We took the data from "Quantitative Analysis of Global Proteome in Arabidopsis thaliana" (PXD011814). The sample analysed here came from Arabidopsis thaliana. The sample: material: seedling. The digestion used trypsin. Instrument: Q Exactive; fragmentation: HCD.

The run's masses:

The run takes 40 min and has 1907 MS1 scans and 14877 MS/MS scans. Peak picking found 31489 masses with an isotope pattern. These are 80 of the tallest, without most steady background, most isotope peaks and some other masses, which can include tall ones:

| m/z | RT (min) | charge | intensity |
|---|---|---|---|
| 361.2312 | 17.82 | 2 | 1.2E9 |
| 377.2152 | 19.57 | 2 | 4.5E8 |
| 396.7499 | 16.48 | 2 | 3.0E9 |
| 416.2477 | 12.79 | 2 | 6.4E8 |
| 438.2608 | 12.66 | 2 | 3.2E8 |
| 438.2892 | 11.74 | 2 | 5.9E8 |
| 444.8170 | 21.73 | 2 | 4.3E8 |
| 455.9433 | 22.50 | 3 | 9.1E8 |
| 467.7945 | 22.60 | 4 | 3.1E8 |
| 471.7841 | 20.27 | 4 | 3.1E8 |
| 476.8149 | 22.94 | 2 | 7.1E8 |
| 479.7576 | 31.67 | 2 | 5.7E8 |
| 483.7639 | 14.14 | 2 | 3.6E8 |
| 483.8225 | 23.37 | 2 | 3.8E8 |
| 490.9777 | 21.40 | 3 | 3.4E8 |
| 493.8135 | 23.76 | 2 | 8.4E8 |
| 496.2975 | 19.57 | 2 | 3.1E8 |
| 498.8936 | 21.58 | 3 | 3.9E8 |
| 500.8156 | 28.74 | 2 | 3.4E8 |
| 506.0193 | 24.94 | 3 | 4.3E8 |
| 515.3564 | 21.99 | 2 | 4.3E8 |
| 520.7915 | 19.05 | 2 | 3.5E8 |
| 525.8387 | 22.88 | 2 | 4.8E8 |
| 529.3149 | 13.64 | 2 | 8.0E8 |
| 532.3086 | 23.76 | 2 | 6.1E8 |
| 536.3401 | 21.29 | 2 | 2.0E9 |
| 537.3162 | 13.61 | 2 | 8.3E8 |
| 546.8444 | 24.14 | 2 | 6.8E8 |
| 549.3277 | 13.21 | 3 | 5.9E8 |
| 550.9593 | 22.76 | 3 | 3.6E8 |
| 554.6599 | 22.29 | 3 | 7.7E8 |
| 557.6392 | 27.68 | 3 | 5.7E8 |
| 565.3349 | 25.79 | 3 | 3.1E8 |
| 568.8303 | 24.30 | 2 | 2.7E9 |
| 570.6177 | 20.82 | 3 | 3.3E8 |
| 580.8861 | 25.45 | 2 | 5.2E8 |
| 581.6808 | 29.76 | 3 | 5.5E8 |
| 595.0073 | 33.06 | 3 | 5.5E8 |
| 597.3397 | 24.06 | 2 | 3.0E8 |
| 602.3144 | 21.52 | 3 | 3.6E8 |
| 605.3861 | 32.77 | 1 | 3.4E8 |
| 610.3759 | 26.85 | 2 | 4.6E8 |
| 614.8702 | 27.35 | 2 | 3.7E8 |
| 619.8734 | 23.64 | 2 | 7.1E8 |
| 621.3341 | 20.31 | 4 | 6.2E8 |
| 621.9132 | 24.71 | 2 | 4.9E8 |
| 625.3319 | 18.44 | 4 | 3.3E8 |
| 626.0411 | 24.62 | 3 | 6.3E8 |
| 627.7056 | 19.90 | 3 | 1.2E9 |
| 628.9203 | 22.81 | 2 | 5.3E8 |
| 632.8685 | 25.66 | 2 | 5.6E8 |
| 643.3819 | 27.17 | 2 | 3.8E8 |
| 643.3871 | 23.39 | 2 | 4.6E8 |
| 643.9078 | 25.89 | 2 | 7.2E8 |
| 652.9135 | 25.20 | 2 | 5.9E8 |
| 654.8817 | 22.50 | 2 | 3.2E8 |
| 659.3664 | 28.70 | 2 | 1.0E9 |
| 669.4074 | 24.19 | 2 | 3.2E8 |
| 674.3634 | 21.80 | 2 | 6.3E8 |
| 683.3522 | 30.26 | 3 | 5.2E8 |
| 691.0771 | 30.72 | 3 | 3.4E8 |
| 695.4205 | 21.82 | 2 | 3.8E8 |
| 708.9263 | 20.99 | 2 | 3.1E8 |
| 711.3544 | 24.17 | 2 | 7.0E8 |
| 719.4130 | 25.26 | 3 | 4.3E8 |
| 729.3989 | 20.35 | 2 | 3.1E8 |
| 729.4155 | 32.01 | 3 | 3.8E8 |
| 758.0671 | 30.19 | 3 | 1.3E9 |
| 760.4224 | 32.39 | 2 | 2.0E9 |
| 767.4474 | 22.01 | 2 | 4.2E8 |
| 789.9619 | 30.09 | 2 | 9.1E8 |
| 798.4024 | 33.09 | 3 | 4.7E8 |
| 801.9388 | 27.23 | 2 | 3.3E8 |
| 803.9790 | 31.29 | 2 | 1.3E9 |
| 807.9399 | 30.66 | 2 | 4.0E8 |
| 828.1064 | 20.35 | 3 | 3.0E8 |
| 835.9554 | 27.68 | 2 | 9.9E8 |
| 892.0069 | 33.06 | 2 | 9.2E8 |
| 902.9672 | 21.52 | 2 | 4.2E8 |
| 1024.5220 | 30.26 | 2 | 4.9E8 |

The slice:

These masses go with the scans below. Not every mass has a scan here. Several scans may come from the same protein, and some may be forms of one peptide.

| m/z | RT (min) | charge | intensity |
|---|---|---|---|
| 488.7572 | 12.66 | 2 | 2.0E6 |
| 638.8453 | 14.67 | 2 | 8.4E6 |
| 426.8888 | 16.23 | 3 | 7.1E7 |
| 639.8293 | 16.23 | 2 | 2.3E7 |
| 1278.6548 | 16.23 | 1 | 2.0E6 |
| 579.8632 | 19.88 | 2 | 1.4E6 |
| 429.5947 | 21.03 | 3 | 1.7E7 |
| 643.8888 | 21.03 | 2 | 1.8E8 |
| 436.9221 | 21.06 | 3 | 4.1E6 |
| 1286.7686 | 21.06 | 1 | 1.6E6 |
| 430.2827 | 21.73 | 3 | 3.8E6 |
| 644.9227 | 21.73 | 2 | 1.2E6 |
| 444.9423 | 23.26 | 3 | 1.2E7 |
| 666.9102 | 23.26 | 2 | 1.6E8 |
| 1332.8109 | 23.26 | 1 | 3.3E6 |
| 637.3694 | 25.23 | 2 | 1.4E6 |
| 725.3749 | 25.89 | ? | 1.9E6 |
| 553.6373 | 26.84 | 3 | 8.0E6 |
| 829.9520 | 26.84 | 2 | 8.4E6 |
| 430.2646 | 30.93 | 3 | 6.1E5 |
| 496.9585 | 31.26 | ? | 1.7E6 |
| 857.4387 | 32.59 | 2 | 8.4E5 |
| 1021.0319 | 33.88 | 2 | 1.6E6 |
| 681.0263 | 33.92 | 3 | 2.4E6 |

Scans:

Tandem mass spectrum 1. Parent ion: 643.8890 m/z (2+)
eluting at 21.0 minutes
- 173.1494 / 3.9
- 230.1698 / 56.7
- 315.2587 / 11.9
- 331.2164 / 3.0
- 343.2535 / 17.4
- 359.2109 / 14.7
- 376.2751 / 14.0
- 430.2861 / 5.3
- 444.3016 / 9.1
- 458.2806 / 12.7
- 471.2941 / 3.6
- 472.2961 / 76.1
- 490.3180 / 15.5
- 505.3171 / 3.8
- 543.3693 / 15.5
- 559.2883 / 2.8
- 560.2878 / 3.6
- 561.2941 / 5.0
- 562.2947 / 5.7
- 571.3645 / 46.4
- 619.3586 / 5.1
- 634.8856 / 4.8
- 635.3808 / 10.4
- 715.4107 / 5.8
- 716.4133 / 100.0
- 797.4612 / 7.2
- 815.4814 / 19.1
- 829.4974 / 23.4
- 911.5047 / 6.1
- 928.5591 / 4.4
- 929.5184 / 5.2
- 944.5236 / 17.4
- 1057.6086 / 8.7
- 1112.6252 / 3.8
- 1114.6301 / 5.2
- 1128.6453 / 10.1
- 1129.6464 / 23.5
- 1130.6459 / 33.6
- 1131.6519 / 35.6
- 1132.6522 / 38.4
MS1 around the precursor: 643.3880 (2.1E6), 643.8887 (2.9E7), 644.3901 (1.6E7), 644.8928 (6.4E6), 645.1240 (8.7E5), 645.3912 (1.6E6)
Likeliest peptide: (+229.16)-LEVPENK(+229.16) (0.99)
Protein: Large ribosomal subunit protein bL19cz (At4g17560, Q8W463) (or a close relative)
Assigned peaks: 230.17 is tag ion, 315.26 is a1, 343.25 is b1, 376.28 is y1, 444.30 is a2, 472.30 is b2, 490.32 is y2, 543.37 is a3, 571.36 is b3, 619.36 is y3, 634.89 is parent-18(2+), 635.38 is parent-17(2+), 716.41 is y4, 797.46 is b5, 815.48 is y5, 911.50 is b6, 944.52 is y6

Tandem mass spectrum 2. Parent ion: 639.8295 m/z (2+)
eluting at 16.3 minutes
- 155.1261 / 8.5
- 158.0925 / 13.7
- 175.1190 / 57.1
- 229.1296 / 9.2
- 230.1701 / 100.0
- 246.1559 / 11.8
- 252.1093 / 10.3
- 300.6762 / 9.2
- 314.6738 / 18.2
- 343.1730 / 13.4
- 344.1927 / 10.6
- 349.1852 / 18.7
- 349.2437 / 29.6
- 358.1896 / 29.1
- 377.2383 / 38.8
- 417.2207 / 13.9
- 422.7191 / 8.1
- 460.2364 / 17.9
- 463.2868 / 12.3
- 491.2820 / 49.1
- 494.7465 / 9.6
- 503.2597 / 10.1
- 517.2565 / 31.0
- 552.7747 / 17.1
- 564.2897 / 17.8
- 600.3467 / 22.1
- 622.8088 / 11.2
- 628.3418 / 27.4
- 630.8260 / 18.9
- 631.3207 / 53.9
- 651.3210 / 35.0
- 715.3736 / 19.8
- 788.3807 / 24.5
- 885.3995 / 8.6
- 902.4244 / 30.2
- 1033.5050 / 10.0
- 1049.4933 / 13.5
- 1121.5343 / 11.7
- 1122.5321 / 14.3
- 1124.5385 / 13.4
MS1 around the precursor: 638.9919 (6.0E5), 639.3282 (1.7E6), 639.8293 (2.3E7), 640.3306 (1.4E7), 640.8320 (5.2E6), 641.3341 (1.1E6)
Likeliest peptide: (+229.16)-FNHSFGNAR (0.99)
Protein: Small ribosomal subunit protein bTHXc (RPS31, O80439)
Assigned peaks: 158.09 is y1-17, 175.12 is y1, 229.13 is y2-17, 230.17 is tag ion, 246.16 is y2, 252.11 is internal NH, 343.17 is y3-17, 349.19 is b4-18(2+), 349.24 is a1, 358.19 is b4(2+), 377.24 is b1, 417.22 is y4, 422.72 is b5-18(2+), 460.24 is b6(2+), 463.29 is a2, 491.28 is b2, 517.26 is b7(2+), 552.77 is b8(2+), 564.29 is y5, 600.35 is a3, 628.34 is b3, 630.83 is parent-18(2+), 631.32 is parent-17(2+), 651.32 is y6, 715.37 is b4, 788.38 is y7, 885.40 is y8-17, 902.42 is y8, 1033.51 is b7

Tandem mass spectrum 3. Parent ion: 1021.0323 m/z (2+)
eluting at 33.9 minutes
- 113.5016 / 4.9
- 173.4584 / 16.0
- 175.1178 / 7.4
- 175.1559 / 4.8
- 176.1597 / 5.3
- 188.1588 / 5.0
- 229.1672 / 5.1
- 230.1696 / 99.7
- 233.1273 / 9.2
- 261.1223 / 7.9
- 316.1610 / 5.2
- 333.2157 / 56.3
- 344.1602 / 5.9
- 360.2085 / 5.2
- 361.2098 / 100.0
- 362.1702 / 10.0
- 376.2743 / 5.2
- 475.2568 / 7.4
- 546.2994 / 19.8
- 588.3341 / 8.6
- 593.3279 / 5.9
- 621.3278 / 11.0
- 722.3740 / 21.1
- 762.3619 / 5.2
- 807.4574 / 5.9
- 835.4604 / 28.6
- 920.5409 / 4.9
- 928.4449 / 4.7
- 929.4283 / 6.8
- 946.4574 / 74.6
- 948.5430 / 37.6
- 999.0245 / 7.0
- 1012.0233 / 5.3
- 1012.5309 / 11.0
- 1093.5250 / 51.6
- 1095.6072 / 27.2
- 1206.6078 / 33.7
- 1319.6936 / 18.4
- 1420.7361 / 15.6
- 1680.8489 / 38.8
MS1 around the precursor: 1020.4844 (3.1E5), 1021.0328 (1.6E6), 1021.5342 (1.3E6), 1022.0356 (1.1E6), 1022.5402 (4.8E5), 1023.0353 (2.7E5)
Likeliest peptide: (+229.16)-MPYTLLFPSSEGGVTGR (0.99)
Protein: Linoleate 9S-lipoxygenase 1 (LOX1, Q06327)
Assigned peaks: 175.12 is y1, 230.17 is tag ion, 233.13 is internal PY-28, 261.12 is internal PY, 316.16 is y3-17, 333.22 is a1, 344.16 is internal PYT-18, 361.21 is b1, 362.17 is internal PYT, 475.26 is internal PYTL, 546.30 is y6, 588.33 is internal PYTLL, 593.33 is a3, 621.33 is b3, 722.37 is b4, 762.36 is y8, 807.46 is a5, 835.46 is b5, 920.54 is a6, 928.44 is y10-18, 929.43 is y10-17, 946.46 is y10, 948.54 is b6, 1012.02 is parent-18(2+), 1012.53 is parent-17(2+), 1093.53 is y11, 1095.61 is b7, 1206.61 is y12, 1319.69 is y13, 1420.74 is y14, 1680.85 is y16

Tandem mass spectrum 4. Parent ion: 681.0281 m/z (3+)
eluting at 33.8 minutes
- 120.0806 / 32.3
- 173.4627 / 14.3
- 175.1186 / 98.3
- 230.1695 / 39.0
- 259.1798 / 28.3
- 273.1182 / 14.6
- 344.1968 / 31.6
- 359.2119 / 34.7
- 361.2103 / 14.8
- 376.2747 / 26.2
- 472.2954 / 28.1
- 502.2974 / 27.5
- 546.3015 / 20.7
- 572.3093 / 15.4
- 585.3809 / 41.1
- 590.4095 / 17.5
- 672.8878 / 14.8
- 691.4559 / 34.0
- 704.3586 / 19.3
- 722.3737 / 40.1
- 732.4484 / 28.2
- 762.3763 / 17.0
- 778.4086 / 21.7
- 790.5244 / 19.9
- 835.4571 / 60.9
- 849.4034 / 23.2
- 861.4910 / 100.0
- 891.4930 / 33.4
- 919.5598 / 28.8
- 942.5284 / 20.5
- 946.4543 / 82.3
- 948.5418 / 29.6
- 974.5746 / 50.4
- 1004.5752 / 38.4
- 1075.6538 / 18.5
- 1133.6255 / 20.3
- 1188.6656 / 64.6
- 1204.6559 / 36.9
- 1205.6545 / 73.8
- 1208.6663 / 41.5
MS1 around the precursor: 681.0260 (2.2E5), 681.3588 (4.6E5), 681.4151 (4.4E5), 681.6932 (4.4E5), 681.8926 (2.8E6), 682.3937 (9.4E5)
The same neutral mass as scan 3, in a different charge state and at about the same time. The peaks in common include scan 3's b1, b4, b5, b6, y1, y6, y8 and y10.
Likeliest peptide: (+229.16)-MPYTLLFPSSEGGVTGR (0.99)
Protein: Linoleate 9S-lipoxygenase 1 (LOX1, Q06327)
Assigned peaks: 120.08 is imm(F), 175.12 is y1, 230.17 is tag ion, 361.21 is b1, 546.30 is y6, 704.36 is b4-18, 722.37 is b4, 762.38 is y8, 835.46 is b5, 849.40 is y9, 946.45 is y10, 948.54 is b6
Likely co-fragmented peptide: (+229.16)-EILFEIVDR, charge 2, m/z 681.89; its peaks: 472.30 is b2, 502.30 is y4, 585.38 is b3, 732.45 is b4, 778.41 is y6, 861.49 is b5, 891.49 is y7, 974.57 is b6, 1004.58 is y8, 1188.67 is b8

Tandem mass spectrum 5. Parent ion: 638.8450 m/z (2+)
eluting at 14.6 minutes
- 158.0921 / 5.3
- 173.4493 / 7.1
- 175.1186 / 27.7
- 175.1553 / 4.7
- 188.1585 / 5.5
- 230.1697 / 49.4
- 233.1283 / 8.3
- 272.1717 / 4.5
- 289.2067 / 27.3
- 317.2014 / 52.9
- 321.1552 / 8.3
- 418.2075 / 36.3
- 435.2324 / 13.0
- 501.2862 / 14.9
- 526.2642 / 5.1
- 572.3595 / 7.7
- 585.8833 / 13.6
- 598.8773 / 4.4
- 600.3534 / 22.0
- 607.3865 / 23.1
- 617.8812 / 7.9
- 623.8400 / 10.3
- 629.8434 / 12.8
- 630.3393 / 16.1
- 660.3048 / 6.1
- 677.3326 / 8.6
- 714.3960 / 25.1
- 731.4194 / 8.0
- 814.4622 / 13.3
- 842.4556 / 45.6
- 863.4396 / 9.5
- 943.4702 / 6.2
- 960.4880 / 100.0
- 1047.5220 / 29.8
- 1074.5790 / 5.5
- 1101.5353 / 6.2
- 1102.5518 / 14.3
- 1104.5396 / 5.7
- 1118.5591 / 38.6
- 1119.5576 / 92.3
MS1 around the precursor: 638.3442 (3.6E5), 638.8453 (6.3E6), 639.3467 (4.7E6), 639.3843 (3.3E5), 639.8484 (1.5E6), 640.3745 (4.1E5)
Likeliest peptide: (+229.16)-SPSVNQPYR (0.99)
Protein: Beta-fructofuranosidase, insoluble isoenzyme CWINV1 (CWINV1, Q43866)
Assigned peaks: 158.09 is y1-17, 175.12 is y1, 230.17 is tag ion, 289.21 is a1, 317.20 is b1, 321.16 is y2-17, 418.21 is y3-17, 435.23 is y3, 501.29 is b3, 526.26 is internal PSVNQ, 572.36 is a4, 600.35 is b4, 629.84 is parent-18(2+), 630.34 is parent-18(2+) iso1, 660.30 is y5-17, 677.33 is y5, 714.40 is b5, 814.46 is a6, 842.46 is b6, 863.44 is y7, 960.49 is y8

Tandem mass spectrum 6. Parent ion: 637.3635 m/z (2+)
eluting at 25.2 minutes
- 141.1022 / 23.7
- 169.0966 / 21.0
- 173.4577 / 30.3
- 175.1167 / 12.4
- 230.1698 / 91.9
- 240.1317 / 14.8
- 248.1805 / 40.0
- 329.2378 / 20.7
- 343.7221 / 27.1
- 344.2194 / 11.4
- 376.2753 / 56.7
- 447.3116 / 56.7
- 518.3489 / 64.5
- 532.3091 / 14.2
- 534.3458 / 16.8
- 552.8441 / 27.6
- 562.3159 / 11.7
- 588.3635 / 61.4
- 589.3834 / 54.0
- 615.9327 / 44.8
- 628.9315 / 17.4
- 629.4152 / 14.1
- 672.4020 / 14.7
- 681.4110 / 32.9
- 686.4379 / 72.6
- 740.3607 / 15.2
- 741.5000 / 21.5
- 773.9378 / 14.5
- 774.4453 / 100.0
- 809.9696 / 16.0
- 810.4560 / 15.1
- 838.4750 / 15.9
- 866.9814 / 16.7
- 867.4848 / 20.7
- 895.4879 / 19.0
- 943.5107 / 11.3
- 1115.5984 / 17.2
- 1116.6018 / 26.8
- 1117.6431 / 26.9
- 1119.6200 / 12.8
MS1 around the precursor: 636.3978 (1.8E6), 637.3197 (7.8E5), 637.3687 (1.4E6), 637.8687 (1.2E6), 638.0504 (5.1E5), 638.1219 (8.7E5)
Likeliest peptide: (+229.16)-TFFDSAK(+229.16) (0.90)
Protein: Beta-fructofuranosidase, insoluble isoenzyme CWINV1 (CWINV1, Q43866)
Assigned peaks: 230.17 is tag ion, 376.28 is y1, 447.31 is y2, 534.35 is y3, 943.51 is y6

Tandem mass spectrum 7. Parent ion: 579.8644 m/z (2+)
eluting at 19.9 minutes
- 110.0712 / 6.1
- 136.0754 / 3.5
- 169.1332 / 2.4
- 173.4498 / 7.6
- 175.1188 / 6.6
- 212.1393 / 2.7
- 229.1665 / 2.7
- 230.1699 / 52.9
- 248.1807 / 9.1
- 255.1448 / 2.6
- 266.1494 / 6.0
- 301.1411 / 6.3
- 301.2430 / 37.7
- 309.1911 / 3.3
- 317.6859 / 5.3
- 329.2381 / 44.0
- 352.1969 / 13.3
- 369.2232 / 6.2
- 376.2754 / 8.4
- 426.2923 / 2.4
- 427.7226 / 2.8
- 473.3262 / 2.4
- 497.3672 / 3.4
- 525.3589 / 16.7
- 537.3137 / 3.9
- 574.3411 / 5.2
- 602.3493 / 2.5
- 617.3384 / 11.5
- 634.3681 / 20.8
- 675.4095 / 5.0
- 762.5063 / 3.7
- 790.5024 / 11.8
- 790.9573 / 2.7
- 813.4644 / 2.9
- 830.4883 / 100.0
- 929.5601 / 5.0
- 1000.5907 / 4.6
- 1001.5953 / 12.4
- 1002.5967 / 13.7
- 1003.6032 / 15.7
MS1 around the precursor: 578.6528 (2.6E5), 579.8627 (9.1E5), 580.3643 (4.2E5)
Likeliest peptide: (+229.16)-VPVPPAPPR (0.99)
Protein: Small ribosomal subunit protein bTHXc (RPS31, O80439)
Assigned peaks: 175.12 is y1, 230.17 is tag ion, 255.14 is y2-17, 266.15 is internal PPA, 301.24 is a1, 317.69 is y6(2+), 329.24 is b1, 352.20 is y3-17, 369.22 is y3, 426.29 is b2, 497.37 is a3, 525.36 is b3, 537.31 is y5, 617.34 is y6-17, 634.37 is y6, 762.51 is a6, 790.50 is b6, 813.46 is y8-17, 830.49 is y8

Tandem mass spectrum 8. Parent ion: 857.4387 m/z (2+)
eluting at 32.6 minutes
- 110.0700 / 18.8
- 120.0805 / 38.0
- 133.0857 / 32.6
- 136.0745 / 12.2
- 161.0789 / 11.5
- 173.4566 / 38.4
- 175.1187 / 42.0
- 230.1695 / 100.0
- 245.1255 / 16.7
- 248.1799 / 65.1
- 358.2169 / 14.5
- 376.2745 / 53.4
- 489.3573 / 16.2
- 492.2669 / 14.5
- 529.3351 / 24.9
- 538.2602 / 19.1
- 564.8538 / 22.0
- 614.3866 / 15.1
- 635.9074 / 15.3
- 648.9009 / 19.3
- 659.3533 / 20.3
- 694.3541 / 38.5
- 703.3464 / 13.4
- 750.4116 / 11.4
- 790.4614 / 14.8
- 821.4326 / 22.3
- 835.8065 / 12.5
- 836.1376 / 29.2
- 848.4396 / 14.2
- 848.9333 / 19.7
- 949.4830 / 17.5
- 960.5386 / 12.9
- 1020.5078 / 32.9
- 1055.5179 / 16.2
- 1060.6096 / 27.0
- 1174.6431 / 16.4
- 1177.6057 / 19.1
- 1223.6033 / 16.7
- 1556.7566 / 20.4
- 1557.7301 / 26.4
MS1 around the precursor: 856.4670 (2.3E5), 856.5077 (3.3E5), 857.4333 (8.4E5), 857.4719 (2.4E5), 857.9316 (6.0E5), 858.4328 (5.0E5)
Likeliest peptide: (+229.16)-QSVDVFDFVSGER (0.90)
Protein: hypothetical protein (AT9943_LOCUS14425, A0A7G2ETY3)
Assigned peaks: 120.08 is imm(F), 175.12 is y1, 230.17 is tag ion, 659.35 is b4, 694.35 is y6, 848.44 is parent-18(2+), 848.93 is parent-17(2+), 1020.51 is b7, 1055.52 is y9

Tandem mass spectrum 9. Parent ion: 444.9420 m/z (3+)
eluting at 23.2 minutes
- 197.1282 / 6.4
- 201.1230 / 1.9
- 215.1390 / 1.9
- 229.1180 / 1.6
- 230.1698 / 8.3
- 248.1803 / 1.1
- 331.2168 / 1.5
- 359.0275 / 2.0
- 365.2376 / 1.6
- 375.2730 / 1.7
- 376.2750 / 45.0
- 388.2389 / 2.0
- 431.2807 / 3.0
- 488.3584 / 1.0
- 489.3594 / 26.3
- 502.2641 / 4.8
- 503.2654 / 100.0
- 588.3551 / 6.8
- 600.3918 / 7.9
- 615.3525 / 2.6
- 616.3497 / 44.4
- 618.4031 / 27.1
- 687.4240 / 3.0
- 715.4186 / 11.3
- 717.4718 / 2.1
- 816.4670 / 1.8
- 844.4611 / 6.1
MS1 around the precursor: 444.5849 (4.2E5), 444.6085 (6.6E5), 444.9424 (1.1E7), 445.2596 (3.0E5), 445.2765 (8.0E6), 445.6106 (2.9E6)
Likeliest peptide: (+229.16)-TGDIVEIK(+229.16) (0.99)
Protein: Large ribosomal subunit protein bL19cz (At4g17560, Q8W463) (or a close relative)
Assigned peaks: 201.12 is internal DI-28, 229.12 is internal DI, 230.17 is tag ion, 331.22 is b1, 376.28 is y1, 388.24 is b2, 489.36 is y2, 503.27 is b3, 588.36 is a4, 600.39 is y3-18, 616.35 is b4, 618.40 is y3, 687.42 is a5, 715.42 is b5, 717.47 is y4, 816.47 is a6, 844.46 is b6

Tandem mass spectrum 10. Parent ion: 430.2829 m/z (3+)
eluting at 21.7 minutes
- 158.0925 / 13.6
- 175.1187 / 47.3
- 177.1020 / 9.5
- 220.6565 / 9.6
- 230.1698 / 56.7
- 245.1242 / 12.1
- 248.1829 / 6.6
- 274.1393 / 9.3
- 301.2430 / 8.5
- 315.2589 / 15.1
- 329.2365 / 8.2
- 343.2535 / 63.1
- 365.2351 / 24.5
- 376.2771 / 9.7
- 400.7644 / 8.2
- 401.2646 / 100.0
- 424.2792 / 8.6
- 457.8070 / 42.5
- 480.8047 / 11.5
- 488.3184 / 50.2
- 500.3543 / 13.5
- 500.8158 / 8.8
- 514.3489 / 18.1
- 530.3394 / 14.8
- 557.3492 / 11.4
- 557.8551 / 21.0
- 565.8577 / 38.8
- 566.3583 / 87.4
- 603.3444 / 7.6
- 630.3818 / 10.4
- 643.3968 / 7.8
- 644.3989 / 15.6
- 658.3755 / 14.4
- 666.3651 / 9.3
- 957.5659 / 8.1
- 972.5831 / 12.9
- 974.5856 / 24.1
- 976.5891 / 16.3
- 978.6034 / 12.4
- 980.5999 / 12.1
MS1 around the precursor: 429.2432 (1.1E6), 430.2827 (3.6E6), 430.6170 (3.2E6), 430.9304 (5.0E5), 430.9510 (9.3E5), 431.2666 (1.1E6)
Likeliest peptide: (+229.16)-VK(+229.16)DLLSR (0.99)
Protein: hypothetical protein (AT9943_LOCUS12928, A0A7G2EV96)
Assigned peaks: 158.09 is y1-17, 175.12 is y1, 230.17 is tag ion, 245.12 is y2-17, 301.24 is a1, 329.24 is b1, 401.26 is b3(2+), 424.28 is parent-18(3+), 457.81 is b4(2+), 480.80 is y6(2+), 488.32 is y4, 514.35 is b5(2+), 603.34 is y5

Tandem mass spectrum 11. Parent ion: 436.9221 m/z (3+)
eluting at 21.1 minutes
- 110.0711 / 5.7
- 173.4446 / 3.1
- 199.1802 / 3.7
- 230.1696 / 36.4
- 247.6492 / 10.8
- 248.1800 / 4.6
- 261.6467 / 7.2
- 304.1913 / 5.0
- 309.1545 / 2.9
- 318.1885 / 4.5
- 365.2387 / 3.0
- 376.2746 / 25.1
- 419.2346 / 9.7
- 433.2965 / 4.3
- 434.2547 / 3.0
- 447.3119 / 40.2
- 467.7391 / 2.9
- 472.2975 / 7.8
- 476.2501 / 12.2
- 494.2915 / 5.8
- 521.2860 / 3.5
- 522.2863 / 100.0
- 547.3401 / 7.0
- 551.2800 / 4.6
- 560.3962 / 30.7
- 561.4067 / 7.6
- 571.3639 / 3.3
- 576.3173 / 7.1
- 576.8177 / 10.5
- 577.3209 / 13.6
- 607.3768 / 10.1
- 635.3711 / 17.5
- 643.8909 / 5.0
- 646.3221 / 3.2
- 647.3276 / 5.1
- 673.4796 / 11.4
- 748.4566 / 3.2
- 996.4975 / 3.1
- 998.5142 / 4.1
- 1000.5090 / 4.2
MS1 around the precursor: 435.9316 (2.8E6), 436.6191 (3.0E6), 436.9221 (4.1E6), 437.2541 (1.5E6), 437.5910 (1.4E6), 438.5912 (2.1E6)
Likeliest peptide: no confident match

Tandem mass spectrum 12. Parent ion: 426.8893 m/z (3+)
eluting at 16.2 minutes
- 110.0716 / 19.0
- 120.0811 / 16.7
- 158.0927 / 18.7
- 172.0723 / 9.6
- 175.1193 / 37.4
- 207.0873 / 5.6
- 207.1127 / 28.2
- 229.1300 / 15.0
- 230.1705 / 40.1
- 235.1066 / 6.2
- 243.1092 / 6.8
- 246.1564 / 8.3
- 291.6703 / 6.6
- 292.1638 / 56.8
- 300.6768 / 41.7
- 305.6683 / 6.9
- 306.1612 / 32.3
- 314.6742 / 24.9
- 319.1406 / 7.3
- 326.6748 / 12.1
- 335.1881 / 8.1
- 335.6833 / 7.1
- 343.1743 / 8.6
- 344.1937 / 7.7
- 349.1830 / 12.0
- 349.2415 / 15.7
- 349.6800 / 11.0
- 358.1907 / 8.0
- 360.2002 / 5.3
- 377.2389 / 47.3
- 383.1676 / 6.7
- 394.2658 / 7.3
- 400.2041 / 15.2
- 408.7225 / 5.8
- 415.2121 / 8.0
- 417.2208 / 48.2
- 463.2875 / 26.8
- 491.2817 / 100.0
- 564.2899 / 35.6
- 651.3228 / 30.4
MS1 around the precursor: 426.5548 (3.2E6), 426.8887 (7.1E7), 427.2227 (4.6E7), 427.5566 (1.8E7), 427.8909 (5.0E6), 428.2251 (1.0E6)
The same neutral mass as scan 2, at another charge and at about the same time. The peaks in common include that scan's b1, b2, b4(2+), y1, y2, y4, y5 and y6.
Likeliest peptide: (+229.16)-FNHSFGNAR (0.99)
Protein: Small ribosomal subunit protein bTHXc (RPS31, O80439)
Assigned peaks: 110.07 is imm(H), 120.08 is imm(F), 158.09 is y1-17, 172.07 is internal GN, 175.12 is y1, 207.11 is internal SF-28, 229.13 is y2-17, 230.17 is tag ion, 235.11 is internal SF, 243.11 is internal GNA, 246.16 is y2, 305.67 is b3-18(2+), 306.16 is b3-17(2+), 314.67 is b3(2+), 319.14 is internal FGN, 343.17 is y3-17, 349.18 is b4-18(2+), 349.24 is a1, 349.68 is b4-17(2+), 358.19 is b4(2+), 360.20 is y3, 377.24 is b1, 417.22 is y4, 463.29 is a2, 491.28 is b2, 564.29 is y5, 651.32 is y6

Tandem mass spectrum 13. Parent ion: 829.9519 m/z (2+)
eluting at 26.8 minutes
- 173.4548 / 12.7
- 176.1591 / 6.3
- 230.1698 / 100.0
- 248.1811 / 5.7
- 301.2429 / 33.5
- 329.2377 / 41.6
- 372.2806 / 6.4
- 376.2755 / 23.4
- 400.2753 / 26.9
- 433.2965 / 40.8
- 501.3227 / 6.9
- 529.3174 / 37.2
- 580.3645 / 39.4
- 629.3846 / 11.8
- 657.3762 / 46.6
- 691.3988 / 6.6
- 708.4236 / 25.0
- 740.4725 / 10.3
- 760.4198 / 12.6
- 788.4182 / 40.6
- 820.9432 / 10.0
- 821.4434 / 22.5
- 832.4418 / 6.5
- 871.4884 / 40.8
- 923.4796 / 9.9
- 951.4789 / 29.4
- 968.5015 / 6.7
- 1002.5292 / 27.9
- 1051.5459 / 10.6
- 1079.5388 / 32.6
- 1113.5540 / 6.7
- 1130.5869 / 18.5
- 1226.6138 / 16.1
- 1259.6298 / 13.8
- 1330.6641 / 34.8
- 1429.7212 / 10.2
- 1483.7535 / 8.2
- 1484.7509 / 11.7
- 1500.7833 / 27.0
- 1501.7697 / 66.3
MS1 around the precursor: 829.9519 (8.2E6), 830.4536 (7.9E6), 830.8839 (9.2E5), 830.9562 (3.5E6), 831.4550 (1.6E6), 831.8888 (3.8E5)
Likeliest peptide: (+229.16)-VAEQMYQFGK(+229.16) (0.99)
Protein: Solanesyl diphosphate synthase 2, chloroplastic (SPS2, Q76FS5)
Assigned peaks: 230.17 is tag ion, 301.24 is a1, 329.24 is b1, 372.28 is a2, 376.28 is y1, 400.28 is b2, 433.30 is y2, 501.32 is a3, 529.32 is b3, 580.36 is y3, 629.38 is a4, 657.38 is b4, 691.40 is y4-17, 708.42 is y4, 760.42 is a5, 788.42 is b5, 820.94 is parent-18(2+), 821.44 is parent-17(2+), 871.49 is y5, 923.48 is a6, 951.48 is b6, 1002.53 is y6, 1051.55 is a7, 1079.54 is b7, 1113.55 is y7-17, 1130.59 is y7, 1226.61 is b8, 1259.63 is y8, 1330.66 is y9

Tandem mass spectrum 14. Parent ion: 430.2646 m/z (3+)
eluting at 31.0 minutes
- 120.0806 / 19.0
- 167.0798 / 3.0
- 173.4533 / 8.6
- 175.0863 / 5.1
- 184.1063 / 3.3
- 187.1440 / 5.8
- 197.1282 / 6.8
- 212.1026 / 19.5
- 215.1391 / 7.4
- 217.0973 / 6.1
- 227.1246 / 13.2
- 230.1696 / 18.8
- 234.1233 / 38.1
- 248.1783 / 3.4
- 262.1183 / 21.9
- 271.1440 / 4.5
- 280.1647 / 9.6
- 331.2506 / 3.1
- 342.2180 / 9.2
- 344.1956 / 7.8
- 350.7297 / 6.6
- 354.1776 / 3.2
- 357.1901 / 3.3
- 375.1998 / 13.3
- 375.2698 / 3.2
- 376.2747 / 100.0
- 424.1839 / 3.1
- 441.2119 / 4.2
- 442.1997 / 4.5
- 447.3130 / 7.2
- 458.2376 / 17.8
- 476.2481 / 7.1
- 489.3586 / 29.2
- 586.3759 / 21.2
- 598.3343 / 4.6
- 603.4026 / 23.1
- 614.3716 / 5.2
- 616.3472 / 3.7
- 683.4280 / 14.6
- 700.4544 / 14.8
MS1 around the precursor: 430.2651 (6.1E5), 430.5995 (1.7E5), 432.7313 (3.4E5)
Likeliest peptide: unassigned

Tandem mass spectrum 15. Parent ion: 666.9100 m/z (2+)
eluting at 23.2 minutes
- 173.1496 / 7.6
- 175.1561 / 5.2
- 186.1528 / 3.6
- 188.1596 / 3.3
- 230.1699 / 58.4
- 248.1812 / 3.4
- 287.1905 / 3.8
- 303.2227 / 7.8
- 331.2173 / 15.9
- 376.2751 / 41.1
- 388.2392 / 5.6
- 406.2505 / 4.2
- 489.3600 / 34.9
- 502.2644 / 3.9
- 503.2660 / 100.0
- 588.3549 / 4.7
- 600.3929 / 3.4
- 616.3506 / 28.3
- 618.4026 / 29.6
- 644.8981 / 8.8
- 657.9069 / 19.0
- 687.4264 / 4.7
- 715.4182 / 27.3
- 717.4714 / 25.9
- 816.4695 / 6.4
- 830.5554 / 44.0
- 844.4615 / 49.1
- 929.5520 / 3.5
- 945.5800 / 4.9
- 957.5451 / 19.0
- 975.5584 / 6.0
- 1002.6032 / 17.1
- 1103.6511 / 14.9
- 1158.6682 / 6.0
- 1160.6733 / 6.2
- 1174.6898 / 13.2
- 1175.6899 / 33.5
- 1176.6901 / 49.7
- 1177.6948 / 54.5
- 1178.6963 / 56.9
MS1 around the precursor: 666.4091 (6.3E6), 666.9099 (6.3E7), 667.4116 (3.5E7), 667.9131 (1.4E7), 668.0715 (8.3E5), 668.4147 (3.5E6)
The same neutral mass as scan 9, at another charge and at about the same time. Shared peaks include scan 9's b3, b4, b5, b6, y1, y2, y3 and y4.
Likeliest peptide: (+229.16)-TGDIVEIK(+229.16) (0.99)
Protein: Large ribosomal subunit protein bL19cz (At4g17560, Q8W463) (or a close relative)
Assigned peaks: 230.17 is tag ion, 303.22 is a1, 331.22 is b1, 376.28 is y1, 388.24 is b2, 489.36 is y2, 503.27 is b3, 588.35 is a4, 600.39 is y3-18, 616.35 is b4, 618.40 is y3, 657.91 is parent-18(2+), 687.43 is a5, 715.42 is b5, 717.47 is y4, 816.47 is a6, 830.56 is y5, 844.46 is b6, 929.55 is a7, 945.58 is y6, 957.55 is b7, 1002.60 is y7

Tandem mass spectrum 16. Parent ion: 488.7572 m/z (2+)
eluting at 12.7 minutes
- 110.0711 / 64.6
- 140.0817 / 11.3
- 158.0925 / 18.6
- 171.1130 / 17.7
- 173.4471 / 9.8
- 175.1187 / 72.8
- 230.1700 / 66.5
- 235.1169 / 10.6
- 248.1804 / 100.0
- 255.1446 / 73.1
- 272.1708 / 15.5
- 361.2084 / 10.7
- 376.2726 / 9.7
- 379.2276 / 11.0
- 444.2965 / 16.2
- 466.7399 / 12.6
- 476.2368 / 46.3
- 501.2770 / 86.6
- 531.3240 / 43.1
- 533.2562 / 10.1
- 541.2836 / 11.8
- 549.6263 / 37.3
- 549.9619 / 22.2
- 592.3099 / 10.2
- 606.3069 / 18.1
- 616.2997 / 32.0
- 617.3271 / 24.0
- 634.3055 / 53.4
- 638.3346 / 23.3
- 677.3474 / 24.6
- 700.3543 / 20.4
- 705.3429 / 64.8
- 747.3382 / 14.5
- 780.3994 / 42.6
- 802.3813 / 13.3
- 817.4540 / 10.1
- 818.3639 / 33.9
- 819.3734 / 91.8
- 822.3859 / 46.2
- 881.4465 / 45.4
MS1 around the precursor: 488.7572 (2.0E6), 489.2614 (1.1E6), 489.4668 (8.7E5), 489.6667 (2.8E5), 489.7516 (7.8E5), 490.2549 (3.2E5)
Likeliest peptide: (+229.16)-MDGTAPR (0.99)
Protein: Beta-fructofuranosidase, insoluble isoenzyme CWINV1 (CWINV1, Q43866)
Assigned peaks: 158.09 is y1-17, 175.12 is y1, 230.17 is tag ion, 255.14 is y2-17, 272.17 is y2, 361.21 is b1, 476.24 is b2, 501.28 is y5, 533.26 is b3, 606.31 is a4, 616.30 is y6, 634.31 is b4, 677.35 is a5, 705.34 is b5

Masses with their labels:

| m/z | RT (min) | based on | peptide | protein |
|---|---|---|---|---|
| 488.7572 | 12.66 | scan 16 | (+229.16)-MDGTAPR | CWINV1 |
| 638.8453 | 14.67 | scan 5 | (+229.16)-SPSVNQPYR | CWINV1 |
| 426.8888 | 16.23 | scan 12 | (+229.16)-FNHSFGNAR | RPS31 |
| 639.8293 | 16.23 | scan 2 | (+229.16)-FNHSFGNAR | RPS31 |
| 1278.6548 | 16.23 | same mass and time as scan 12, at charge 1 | (+229.16)-FNHSFGNAR | RPS31 |
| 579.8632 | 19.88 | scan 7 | (+229.16)-VPVPPAPPR | RPS31 |
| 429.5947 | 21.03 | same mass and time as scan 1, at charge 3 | (+229.16)-LEVPENK(+229.16) | At4g17560 (or a close relative) |
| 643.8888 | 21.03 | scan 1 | (+229.16)-LEVPENK(+229.16) | At4g17560 (or a close relative) |
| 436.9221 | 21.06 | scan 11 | unknown | - |
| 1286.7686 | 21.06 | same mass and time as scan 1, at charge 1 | (+229.16)-LEVPENK(+229.16) | At4g17560 (or a close relative) |
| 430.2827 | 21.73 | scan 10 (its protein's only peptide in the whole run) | (+229.16)-VK(+229.16)DLLSR | hypothetical protein (A0A7G2EV96) (rests on one peptide) |
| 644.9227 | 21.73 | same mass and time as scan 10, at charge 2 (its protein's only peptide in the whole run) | (+229.16)-VK(+229.16)DLLSR | hypothetical protein (A0A7G2EV96) (rests on one peptide) |
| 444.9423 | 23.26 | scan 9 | (+229.16)-TGDIVEIK(+229.16) | At4g17560 (or a close relative) |
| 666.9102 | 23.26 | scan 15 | (+229.16)-TGDIVEIK(+229.16) | At4g17560 (or a close relative) |
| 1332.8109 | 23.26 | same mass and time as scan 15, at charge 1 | (+229.16)-TGDIVEIK(+229.16) | At4g17560 (or a close relative) |
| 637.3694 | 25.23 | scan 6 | (+229.16)-TFFDSAK(+229.16) | CWINV1 |
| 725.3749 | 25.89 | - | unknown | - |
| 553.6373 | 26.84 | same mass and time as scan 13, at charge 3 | (+229.16)-VAEQMYQFGK(+229.16) | SPS2 |
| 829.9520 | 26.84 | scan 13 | (+229.16)-VAEQMYQFGK(+229.16) | SPS2 |
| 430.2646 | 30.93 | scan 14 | unknown | - |
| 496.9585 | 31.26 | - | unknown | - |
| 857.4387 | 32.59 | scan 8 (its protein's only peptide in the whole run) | (+229.16)-QSVDVFDFVSGER | hypothetical protein (A0A7G2ETY3) (rests on one peptide) |
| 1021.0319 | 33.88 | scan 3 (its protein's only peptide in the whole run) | (+229.16)-MPYTLLFPSSEGGVTGR | LOX1 (rests on one peptide) |
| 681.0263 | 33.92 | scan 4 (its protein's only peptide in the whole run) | (+229.16)-MPYTLLFPSSEGGVTGR | LOX1 (rests on one peptide) |

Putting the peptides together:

- Scans 1, 9 and 15: 2 peptides of Large ribosomal subunit protein bL19cz (At4g17560, Q8W463). These scans cover residues 137-151 of its 225 residues. Each could also come from a close relative.
- Scans 2, 7 and 12: 2 peptides of Small ribosomal subunit protein bTHXc (RPS31, O80439). These scans cover residues 68-76 and 89-97 of its 118 residues.
- Scans 5, 6 and 16: 3 peptides of Beta-fructofuranosidase, insoluble isoenzyme CWINV1 (CWINV1, Q43866). These scans cover residues 44-52, 309-315 and 326-332 of its 584 residues.